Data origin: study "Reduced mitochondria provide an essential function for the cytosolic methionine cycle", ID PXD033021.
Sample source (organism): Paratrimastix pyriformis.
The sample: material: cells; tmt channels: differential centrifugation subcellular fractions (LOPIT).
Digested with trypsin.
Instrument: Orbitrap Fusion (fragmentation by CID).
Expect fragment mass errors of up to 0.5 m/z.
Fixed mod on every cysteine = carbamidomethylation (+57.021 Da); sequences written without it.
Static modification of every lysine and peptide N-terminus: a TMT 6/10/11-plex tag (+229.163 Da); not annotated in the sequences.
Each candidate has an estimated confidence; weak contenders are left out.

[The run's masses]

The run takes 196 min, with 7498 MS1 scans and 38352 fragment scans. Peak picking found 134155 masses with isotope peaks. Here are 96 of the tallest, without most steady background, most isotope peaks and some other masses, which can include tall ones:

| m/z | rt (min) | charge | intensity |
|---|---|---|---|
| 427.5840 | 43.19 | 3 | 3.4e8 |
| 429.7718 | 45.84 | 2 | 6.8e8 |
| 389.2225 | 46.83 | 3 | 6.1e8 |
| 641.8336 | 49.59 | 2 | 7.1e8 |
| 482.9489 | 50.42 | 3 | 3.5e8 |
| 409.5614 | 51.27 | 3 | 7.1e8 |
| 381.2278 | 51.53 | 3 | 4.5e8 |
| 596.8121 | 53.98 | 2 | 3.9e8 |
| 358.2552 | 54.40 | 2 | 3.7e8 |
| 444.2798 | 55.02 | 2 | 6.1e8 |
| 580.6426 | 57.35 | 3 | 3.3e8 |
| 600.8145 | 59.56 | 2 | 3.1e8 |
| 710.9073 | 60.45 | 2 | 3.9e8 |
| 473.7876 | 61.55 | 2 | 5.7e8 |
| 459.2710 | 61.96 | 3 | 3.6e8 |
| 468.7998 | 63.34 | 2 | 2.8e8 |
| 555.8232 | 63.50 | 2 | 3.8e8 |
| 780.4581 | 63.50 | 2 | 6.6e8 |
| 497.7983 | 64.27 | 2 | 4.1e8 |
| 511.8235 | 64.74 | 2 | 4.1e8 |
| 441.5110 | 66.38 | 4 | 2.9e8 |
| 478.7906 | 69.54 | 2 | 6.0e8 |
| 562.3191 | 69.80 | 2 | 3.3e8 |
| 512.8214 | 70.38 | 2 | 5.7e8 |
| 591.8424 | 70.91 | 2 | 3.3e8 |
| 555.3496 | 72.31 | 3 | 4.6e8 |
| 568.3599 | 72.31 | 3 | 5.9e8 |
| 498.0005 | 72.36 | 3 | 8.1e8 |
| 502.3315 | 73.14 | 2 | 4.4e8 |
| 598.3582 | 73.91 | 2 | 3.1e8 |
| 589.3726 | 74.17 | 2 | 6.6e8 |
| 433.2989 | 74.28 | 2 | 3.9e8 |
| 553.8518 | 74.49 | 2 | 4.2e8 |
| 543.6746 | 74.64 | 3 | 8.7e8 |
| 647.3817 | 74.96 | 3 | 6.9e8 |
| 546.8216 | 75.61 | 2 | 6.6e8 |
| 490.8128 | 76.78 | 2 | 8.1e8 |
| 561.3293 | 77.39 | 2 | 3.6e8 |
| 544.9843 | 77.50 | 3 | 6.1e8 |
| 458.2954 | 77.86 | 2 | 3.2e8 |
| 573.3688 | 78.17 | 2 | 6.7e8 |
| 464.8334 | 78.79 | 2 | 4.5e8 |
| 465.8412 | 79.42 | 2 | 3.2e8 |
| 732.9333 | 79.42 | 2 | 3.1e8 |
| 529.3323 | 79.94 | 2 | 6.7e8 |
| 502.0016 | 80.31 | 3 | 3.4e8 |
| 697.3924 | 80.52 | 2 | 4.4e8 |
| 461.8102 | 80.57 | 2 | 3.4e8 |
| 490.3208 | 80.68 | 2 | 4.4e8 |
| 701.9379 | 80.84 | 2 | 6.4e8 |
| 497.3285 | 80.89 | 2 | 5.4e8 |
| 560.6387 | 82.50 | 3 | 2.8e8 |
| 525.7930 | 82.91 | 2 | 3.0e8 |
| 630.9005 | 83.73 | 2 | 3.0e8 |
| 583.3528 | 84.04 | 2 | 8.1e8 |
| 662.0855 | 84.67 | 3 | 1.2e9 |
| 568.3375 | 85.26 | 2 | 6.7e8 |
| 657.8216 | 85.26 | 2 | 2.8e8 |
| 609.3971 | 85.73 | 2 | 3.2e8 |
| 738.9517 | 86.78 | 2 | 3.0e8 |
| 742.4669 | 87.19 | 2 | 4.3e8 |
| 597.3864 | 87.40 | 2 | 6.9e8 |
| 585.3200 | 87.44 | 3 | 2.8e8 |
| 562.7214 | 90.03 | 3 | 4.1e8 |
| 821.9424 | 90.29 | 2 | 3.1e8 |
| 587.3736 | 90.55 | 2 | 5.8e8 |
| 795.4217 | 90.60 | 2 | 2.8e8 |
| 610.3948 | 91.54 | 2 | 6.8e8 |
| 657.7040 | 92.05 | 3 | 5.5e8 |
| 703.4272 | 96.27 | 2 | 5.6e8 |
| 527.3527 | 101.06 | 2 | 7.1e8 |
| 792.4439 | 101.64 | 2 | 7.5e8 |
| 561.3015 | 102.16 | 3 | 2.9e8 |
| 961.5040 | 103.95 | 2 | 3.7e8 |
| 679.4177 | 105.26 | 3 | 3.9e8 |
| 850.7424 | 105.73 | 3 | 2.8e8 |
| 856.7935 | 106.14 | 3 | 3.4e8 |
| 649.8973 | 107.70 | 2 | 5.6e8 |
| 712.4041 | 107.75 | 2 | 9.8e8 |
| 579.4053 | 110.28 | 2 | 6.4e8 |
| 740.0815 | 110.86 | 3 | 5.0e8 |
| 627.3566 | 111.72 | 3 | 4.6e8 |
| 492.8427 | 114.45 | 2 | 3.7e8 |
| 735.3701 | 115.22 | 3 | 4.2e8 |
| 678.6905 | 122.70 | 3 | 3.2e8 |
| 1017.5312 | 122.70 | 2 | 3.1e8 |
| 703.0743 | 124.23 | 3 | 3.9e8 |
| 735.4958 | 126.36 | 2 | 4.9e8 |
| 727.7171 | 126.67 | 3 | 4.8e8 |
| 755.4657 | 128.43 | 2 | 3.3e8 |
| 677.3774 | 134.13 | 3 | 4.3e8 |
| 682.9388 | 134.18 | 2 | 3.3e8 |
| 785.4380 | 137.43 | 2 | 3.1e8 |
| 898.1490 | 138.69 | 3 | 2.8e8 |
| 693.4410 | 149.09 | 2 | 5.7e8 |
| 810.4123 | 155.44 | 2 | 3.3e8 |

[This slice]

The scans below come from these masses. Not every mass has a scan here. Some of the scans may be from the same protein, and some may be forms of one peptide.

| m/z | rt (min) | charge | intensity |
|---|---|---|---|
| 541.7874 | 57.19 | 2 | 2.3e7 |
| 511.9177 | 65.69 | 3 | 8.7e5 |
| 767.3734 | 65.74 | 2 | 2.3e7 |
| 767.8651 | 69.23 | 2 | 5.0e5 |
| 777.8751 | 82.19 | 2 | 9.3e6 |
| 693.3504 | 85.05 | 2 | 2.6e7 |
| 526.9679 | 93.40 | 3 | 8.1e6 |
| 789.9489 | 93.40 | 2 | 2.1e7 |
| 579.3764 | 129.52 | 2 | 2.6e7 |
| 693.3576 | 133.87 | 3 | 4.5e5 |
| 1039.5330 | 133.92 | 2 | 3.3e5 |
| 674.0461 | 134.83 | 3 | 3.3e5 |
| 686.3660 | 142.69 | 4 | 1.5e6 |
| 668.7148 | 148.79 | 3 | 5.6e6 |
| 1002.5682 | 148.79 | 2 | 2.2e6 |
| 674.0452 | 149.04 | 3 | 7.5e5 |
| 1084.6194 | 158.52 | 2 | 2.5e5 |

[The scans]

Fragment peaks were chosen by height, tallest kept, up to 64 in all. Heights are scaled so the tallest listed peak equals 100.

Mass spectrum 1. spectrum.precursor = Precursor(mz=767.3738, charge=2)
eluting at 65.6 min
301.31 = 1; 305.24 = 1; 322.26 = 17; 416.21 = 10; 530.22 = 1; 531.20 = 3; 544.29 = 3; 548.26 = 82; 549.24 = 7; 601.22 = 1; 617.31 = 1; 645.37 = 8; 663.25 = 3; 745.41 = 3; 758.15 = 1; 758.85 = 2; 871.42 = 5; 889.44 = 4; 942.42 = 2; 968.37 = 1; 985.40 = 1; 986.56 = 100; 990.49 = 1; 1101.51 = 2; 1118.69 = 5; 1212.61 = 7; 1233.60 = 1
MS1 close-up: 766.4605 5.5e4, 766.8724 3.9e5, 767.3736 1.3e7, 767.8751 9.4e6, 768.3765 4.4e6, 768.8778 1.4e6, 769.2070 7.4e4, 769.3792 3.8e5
Assigned peaks:
y2 +FR	322.26
y4 +PE	548.26
y5 +D	663.25
y7 +PE	889.44
y9 +QT	1118.69
b2 +AD	416.21
b3 +Q	544.29
b7	986.56
b9 +PE	1212.61
y2-NH3	305.24
y4-NH3	531.20
y9-NH3	1101.51
y4+i	549.24
Proposed sequence: ADQTPEDPEFR [0.99]

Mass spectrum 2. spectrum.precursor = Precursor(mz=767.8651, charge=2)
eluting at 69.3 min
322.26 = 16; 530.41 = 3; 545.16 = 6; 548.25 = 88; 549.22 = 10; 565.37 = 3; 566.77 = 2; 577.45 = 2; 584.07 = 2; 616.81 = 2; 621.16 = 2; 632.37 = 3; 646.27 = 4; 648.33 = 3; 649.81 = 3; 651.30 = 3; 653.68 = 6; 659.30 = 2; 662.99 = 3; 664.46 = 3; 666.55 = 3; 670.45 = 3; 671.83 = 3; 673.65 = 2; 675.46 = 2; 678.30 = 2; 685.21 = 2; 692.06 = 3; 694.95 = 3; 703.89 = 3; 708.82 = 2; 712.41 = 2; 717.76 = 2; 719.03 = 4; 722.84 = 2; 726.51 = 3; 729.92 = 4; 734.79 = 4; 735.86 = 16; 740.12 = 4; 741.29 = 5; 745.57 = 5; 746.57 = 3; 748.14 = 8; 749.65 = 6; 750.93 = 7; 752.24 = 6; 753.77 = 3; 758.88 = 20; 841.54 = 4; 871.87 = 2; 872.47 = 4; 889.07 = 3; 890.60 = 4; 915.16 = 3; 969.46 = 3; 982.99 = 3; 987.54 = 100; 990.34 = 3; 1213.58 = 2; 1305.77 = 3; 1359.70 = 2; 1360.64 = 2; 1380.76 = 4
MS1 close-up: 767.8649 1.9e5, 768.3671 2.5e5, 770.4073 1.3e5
Assigned peaks:
y2 +FR	322.26
y4 +PE	548.25
y8	990.34
b3 +ADQ[Deamidated]	545.16
b7	987.54
b9 +PE	1213.58
b10 +F	1360.64
b5-NH3	726.51
b7-H2O	969.46
precursor-H2O^2	758.88
y4+i	549.22
Proposed sequence: ADQ[Deamidated]TPEDPEFR [0.95]

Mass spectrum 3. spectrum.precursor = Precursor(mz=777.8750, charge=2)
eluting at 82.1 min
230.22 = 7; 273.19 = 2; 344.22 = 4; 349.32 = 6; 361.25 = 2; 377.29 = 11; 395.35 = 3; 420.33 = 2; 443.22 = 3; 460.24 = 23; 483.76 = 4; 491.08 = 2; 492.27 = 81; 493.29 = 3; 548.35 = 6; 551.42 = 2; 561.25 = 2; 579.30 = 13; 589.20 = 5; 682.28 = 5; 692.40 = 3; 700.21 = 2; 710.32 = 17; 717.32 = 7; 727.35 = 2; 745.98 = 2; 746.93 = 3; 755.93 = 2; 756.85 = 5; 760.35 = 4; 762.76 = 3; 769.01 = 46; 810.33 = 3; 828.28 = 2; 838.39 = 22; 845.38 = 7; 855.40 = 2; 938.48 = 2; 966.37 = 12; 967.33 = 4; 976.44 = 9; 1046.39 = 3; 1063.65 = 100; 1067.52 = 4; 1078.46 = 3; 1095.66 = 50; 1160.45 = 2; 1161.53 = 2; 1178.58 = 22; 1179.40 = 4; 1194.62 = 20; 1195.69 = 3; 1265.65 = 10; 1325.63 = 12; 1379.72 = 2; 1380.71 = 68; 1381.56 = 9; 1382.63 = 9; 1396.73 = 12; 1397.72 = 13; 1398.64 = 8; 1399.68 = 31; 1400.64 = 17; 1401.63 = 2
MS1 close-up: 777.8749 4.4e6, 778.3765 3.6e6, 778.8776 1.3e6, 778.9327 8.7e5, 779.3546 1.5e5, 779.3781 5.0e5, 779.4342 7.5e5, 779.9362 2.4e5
Assigned peaks:
y3 +ADR	361.25
y4 +V	460.24
y5 +E	589.20
y6 +Q	717.32
y7 +Q	845.38
y8 +M	976.44
y9 +S	1063.65
y10 +D	1178.58
b1 +F	377.29
b2 +D	492.27
b3 +S	579.30
b4 +M	710.32
b5 +Q	838.39
b6 +Q	966.37
b7 +E	1095.66
b8 +V	1194.62
b9 +A	1265.65
b10 +D	1380.71
y2-NH3	273.19
y3-NH3	344.22
y4-NH3	443.22
y9-NH3	1046.39
y10-H2O	1160.45
b3-H2O	561.25
b4-H2O	692.40
b7-NH3	1078.46
a1	349.32
a3	551.42
a4	682.28
a6	938.48
a7	1067.52
precursor-H2O^2	769.01
b2+i	493.29
b6+i	967.33
y10+i	1179.40
b8+i	1195.69
b10+i	1381.56
Proposed sequence: FDSMQQEVADR [0.99]

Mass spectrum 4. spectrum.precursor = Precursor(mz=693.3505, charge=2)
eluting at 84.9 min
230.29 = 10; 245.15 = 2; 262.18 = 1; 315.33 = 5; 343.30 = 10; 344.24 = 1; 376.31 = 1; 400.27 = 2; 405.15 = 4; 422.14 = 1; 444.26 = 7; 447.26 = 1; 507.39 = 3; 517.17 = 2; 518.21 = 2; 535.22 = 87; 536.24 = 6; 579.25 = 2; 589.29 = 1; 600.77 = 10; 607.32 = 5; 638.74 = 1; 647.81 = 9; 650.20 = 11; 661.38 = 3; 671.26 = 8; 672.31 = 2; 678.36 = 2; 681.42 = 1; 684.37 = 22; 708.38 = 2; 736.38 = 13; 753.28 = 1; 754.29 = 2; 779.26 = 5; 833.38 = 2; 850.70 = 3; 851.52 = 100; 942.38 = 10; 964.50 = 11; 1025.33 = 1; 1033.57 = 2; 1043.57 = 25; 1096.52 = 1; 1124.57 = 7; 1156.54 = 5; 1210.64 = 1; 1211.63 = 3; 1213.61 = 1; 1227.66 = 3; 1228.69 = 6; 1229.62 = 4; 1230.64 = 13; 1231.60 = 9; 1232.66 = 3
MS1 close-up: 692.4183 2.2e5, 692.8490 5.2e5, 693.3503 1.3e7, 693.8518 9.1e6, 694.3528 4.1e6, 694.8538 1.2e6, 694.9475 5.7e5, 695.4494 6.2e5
Assigned peaks:
y3 +CSR	422.14
y4 +L	535.22
y5 +D	650.20
y6 +E	779.26
y7 +Y	942.38
y8 +T	1043.57
b1 +L	343.30
b2 +T	444.26
b3 +Y	607.32
b4 +E	736.38
b5 +D	851.52
b6 +L	964.50
b7 +C	1124.57
b8 +S	1211.63
y3-NH3	405.15
a1	315.33
precursor-H2O^2	684.37
y4+i	536.24
Proposed sequence: LTYEDLCSR [0.99]

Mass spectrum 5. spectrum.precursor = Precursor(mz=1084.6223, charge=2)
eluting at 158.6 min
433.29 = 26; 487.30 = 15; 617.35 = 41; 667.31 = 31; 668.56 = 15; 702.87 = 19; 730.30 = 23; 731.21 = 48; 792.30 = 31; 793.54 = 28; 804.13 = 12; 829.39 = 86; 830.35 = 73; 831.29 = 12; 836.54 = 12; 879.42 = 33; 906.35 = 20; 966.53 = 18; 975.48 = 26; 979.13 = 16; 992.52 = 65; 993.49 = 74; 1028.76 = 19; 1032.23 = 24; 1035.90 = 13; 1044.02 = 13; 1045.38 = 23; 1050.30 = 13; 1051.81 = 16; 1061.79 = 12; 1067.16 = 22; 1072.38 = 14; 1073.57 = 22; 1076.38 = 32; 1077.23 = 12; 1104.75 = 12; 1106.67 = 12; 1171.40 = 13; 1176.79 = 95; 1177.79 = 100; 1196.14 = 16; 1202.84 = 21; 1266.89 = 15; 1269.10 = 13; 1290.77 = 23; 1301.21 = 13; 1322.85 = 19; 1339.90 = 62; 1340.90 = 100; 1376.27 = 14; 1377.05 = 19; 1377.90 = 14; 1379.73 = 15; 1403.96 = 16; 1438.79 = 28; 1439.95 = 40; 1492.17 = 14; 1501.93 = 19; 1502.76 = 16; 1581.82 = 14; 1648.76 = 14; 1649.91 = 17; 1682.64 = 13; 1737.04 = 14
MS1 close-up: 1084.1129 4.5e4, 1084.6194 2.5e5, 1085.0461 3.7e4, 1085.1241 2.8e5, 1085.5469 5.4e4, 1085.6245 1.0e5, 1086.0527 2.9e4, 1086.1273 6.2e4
Assigned peaks:
y2 +GK	433.29
y4 +FS	667.31
y6 +LV	879.42
y7 +S	966.53
y9 +PL	1176.79
y10 +Y	1339.90
y11 +V	1438.79
b4	617.35
b5 +L	730.30
b6 +V	829.39
b7 +Y	992.52
b12	1501.93
b13 +F	1648.76
b7-NH3	975.48
b8-NH3	1072.38
b12+i	1502.76
b13+i	1649.91
Proposed sequence: EGSNLVYPLSLVFSGK [0.99]

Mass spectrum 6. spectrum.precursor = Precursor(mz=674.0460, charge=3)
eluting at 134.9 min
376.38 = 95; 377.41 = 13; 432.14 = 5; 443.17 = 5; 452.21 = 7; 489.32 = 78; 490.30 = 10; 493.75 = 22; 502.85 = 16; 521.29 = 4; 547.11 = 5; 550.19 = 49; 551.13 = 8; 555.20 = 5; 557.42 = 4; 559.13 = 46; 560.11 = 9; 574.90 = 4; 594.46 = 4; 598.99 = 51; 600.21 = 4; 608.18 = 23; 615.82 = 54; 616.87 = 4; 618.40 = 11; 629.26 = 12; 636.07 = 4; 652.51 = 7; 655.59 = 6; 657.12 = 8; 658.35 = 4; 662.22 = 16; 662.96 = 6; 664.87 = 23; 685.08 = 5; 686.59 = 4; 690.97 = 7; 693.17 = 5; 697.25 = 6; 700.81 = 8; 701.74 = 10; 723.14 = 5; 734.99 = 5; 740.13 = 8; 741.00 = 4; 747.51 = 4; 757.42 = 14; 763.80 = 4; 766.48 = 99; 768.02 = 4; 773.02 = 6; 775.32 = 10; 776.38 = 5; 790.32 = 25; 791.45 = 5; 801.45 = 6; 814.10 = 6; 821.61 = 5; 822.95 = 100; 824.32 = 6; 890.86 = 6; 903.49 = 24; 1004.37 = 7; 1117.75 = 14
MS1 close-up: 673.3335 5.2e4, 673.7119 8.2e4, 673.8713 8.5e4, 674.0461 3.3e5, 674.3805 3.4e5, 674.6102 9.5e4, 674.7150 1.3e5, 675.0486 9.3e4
Assigned peaks:
y1 +K	376.38
y2 +I	489.32
y3 +E	618.40
y5 +DG	790.32
y8 +TLL	1117.75
b5	775.32
b7 +QT	1004.37
b7^2	502.85
b9^2 +LL	615.82
b11^2 +DG	701.74
b12^2 +E	766.48
b13^2 +I	822.95
b7-H2O^2	493.75
b8-H2O^2 or y8-H2O^2	550.19
b8^2 or y8^2	559.13
b5-H2O or b12-H2O^2	757.42
y6 or b6	903.49
y1+i	377.41
y2+i	490.30
b5+i	776.38
y5+i	791.45
Proposed sequence: MLGPM[Oxidation]QTLLDGEIK [0.50] or M[Oxidation]LGPMQTLLDGEIK [0.45]

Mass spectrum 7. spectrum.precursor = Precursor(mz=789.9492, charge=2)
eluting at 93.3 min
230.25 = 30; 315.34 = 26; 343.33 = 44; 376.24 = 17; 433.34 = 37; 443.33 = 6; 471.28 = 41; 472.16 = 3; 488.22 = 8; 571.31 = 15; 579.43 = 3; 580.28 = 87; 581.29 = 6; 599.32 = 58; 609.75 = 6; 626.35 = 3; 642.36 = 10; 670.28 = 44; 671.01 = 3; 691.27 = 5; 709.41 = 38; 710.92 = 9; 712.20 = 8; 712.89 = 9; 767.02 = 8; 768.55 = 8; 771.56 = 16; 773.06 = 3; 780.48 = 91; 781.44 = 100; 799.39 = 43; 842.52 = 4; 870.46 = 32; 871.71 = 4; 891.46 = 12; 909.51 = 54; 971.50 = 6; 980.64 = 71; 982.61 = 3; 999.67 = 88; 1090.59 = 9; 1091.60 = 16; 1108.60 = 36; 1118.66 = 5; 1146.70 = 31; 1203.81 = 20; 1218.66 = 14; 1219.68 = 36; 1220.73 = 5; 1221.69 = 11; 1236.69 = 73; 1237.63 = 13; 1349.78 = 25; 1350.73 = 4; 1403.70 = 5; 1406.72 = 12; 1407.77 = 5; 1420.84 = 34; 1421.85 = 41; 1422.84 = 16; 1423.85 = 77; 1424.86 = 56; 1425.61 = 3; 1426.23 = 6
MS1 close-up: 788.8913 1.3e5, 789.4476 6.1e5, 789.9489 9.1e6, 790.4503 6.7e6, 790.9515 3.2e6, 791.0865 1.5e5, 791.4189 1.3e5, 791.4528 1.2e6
Assigned peaks:
y1 +K	376.24
y2 +G	433.34
y3 +F	580.28
y4 +E	709.41
y5 +A	780.48
y6 +E	909.51
y7 +A	980.64
y8 +Q	1108.60
y9 +Q	1236.69
b1 +I	343.33
b2 +Q	471.28
b3 +Q	599.32
b4 +A	670.28
b5 +E	799.39
b6 +A	870.46
b7 +E	999.67
b8 +F	1146.70
b9 +G	1203.81
y6-H2O	891.46
y8-H2O	1090.59
y8-NH3	1091.60
y9-H2O	1218.66
b7-NH3	982.61
a1	315.34
a2	443.33
a3	571.31
a4	642.36
a5	771.56
a6	842.52
a7	971.50
a8	1118.66
b2+i	472.16
y9+i	1237.63
Proposed sequence: IQQAEAEFGK [0.99]

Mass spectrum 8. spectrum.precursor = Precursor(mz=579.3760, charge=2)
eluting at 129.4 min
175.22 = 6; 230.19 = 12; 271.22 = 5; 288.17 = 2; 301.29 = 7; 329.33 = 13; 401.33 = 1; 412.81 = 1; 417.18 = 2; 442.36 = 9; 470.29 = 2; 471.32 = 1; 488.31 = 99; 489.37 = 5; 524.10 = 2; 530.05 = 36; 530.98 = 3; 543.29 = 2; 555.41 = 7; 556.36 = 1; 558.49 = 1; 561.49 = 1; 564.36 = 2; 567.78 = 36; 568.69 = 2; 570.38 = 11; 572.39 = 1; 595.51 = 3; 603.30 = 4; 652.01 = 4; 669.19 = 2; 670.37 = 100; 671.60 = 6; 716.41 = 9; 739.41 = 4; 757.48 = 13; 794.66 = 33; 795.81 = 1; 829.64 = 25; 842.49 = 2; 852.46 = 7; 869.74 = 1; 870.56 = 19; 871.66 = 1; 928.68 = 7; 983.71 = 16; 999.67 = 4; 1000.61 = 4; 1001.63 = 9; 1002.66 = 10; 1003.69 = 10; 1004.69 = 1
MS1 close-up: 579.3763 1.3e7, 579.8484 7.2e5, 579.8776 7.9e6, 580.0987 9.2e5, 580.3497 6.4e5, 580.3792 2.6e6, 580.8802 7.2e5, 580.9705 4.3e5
Assigned peaks:
y1 +R	175.22
y2 +L	288.17
y3 +I	401.33
y4 +S	488.31
y5 +D	603.30
y6 +L	716.41
y7 +L	829.64
b1 +V	329.33
b2 +L	442.36
b3 +L	555.41
b4 +D	670.37
b5 +S	757.48
b6 +I	870.56
b7 +L	983.71
y2-NH3	271.22
b5-H2O	739.41
b6-H2O	852.46
a1	301.29
precursor-H2O^2	570.38
y4+i	489.37
b3+i	556.36
b6+i	871.66
Proposed sequence: VLLDSILR [0.99]

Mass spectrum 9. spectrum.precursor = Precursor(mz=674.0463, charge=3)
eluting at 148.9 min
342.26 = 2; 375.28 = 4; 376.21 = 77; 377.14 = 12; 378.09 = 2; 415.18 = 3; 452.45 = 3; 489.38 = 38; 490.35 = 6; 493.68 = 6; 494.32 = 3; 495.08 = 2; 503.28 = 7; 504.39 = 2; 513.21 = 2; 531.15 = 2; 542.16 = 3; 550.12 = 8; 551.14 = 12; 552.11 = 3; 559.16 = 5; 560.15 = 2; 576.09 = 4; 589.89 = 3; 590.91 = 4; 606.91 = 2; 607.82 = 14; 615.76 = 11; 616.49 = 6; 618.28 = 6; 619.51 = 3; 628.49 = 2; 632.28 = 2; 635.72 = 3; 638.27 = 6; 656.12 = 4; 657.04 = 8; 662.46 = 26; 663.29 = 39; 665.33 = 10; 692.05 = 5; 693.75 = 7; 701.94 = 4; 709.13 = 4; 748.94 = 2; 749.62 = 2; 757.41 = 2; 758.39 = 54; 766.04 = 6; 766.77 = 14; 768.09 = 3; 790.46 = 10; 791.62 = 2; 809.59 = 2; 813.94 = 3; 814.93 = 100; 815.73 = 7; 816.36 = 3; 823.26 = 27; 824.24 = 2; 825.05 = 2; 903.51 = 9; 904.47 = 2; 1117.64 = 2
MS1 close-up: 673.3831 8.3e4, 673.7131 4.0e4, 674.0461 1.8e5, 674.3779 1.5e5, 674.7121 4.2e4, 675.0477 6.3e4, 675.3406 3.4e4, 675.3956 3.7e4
Assigned peaks:
y1 +K	376.21
y2 +I	489.38
y5 +DGE	790.46
y12^2	766.04
b9^2	615.76
b12^2 +DGE	766.77
b13^2 +I	823.26
y6 or b6	903.51
y5+i	791.62
Proposed sequence: M[Oxidation]LGPMQTLLDGEIK [0.80] or MLGPM[Oxidation]QTLLDGEIK [0.15]

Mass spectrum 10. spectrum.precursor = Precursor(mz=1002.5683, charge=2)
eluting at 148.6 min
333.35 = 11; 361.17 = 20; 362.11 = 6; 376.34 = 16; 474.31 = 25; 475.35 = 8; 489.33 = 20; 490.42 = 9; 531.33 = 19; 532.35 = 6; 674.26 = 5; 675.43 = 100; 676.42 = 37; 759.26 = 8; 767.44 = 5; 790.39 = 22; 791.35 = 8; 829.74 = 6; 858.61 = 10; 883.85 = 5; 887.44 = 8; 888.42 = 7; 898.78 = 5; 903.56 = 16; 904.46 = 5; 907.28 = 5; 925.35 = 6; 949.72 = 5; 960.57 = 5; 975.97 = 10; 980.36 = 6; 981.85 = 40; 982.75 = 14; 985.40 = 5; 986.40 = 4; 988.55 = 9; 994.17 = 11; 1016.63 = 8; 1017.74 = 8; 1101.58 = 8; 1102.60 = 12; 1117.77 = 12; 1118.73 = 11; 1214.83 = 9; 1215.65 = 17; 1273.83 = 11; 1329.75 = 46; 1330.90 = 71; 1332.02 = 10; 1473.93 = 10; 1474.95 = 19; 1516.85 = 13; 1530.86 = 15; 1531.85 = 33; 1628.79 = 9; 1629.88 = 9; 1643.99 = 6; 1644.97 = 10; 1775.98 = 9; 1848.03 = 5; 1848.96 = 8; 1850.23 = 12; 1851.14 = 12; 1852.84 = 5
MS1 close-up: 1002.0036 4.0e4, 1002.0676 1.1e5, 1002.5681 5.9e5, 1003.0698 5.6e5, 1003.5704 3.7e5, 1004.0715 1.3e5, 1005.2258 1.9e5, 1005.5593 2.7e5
Assigned peaks:
y1 +K	376.34
y2 +I	489.33
y4 +GE	675.43
y5 +D	790.39
y6 +L	903.56
y7 +L	1016.63
y8 +T	1117.77
y11 +PMQ	1473.93
y12 +G	1530.86
y13 +L	1643.99
b1 +M	361.17
b2 +L	474.31
b3 +G	531.33
b6 +PMQ	887.44
b7 +T	988.55
b8 +L	1101.58
b9 +L	1214.83
b10 +D	1329.75
b13 +GEI	1628.79
a1	333.35
a7	960.57
b1+i	362.11
b2+i	475.35
y2+i	490.42
b3+i	532.35
y4+i	676.42
y5+i	791.35
y6+i	904.46
b13+i	1629.88
Proposed sequence: MLGPMQTLLDGEIK [0.99]

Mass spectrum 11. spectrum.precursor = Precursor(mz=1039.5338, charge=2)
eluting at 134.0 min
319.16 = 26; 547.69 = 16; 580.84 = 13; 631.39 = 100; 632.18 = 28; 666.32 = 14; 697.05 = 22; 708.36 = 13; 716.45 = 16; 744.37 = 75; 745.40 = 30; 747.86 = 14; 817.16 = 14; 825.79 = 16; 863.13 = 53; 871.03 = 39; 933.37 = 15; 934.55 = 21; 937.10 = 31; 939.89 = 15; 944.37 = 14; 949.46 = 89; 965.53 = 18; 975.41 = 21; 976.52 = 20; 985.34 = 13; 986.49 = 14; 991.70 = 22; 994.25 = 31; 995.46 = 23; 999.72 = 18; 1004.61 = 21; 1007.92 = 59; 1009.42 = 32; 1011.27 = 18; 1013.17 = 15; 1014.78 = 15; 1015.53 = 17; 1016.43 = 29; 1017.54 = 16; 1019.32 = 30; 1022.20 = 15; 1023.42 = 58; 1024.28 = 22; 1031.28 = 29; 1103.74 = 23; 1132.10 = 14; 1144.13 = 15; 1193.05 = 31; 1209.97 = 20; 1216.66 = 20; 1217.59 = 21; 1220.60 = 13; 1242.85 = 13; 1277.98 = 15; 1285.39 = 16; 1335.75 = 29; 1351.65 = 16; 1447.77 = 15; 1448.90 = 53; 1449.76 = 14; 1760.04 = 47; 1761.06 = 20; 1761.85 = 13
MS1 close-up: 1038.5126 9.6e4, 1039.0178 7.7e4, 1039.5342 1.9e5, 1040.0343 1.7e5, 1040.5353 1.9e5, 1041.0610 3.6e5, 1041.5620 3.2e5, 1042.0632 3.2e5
Assigned peaks:
y2 +HY	319.16
y9	975.41
y13	1447.77
b5	631.39
b6 +I	744.37
b8 +PY	1004.61
b9 +V	1103.74
b10 +L	1216.66
b16	1760.04
b17^2 +H	949.46
b8-H2O	986.49
a6	716.45
b6+i	745.40
b16+i	1761.06
Proposed sequence: TGGADIPYVLGGCGLVHY [0.99]

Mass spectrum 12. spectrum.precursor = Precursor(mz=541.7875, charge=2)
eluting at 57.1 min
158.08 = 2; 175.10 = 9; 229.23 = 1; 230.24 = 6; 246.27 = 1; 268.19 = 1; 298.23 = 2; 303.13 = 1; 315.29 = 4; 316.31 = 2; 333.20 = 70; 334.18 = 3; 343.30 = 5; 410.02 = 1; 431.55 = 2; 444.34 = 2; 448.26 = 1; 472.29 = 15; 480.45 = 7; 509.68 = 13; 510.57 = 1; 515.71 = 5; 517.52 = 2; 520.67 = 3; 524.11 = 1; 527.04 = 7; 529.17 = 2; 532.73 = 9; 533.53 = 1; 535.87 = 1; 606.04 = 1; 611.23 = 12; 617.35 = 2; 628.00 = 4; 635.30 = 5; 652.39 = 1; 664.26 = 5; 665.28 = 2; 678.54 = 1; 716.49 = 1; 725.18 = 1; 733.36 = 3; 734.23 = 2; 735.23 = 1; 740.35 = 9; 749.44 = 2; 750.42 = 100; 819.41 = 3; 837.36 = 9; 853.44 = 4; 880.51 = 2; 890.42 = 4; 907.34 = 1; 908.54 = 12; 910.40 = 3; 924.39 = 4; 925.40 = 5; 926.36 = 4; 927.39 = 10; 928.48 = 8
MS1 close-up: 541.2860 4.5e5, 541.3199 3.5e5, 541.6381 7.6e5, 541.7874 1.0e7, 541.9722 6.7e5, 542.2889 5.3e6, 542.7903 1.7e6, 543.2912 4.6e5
Assigned peaks:
y1 +R	175.10
y3 +SA	333.20
y5 +YD	611.23
y6 +E	740.35
b1 +L	343.30
b2 +E	472.29
b3 +Y	635.30
b4 +D	750.42
b5 +S	837.36
b6 +A	908.54
y1-NH3	158.08
b3-H2O	617.35
b5-H2O	819.41
b6-H2O	890.42
a1	315.29
a6	880.51
precursor-H2O^2	532.73
Proposed sequence: LEYDSAR [0.99]

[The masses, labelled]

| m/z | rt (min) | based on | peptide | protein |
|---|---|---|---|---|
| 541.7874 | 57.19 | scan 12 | LEYDSAR | BAR domain (A0ABQ8UKC2) |
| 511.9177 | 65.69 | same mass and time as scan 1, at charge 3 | ADQTPEDPEFR | BAR domain (A0ABQ8UKC2) |
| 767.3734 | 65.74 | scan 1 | ADQTPEDPEFR | BAR domain (A0ABQ8UKC2) |
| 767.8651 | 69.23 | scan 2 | ADQ[Deamidated]TPEDPEFR | BAR domain (A0ABQ8UKC2) |
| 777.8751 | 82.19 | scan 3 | FDSMQQEVADR | BAR domain (A0ABQ8UKC2) |
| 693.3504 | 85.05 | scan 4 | LTYEDLCSR | BAR domain (A0ABQ8UKC2) |
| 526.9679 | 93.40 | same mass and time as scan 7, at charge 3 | IQQAEAEFGK | BAR domain (A0ABQ8UKC2) |
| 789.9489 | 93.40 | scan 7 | IQQAEAEFGK | BAR domain (A0ABQ8UKC2) |
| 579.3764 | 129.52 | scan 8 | VLLDSILR | Nudix hydrolase domain-containing protein (A0ABQ8UFN4) |
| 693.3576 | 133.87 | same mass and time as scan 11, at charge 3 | TGGADIPYVLGGCGLVHY | Nudix hydrolase domain-containing protein (A0ABQ8UFN4) |
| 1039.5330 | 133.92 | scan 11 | TGGADIPYVLGGCGLVHY | Nudix hydrolase domain-containing protein (A0ABQ8UFN4) |
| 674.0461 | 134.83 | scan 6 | MLGPM[Oxidation]QTLLDGEIK (site uncertain) | BAR domain (A0ABQ8UKC2) |
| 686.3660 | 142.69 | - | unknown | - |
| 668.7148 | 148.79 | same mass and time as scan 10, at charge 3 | MLGPMQTLLDGEIK | BAR domain (A0ABQ8UKC2) |
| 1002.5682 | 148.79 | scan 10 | MLGPMQTLLDGEIK | BAR domain (A0ABQ8UKC2) |
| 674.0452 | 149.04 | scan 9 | M[Oxidation]LGPMQTLLDGEIK (site uncertain) | BAR domain (A0ABQ8UKC2) |
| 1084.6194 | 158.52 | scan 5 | EGSNLVYPLSLVFSGK | Nudix hydrolase domain-containing protein (A0ABQ8UFN4) |

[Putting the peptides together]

- Scans 1, 2, 3, 4, 6, 7, 9, 10 and 12: 6 peptides of BAR domain (PAPYR_4423, A0ABQ8UKC2). These scans cover residues 30-40, 51-59, 121-134, 148-154, 171-180 and 185-195 of its 265 residues.
- Scans 5, 8 and 11: 3 peptides of Nudix hydrolase domain-containing protein (PAPYR_6204, A0ABQ8UFN4). These scans cover residues 83-100, 119-134 and 156-163 of its 369 residues.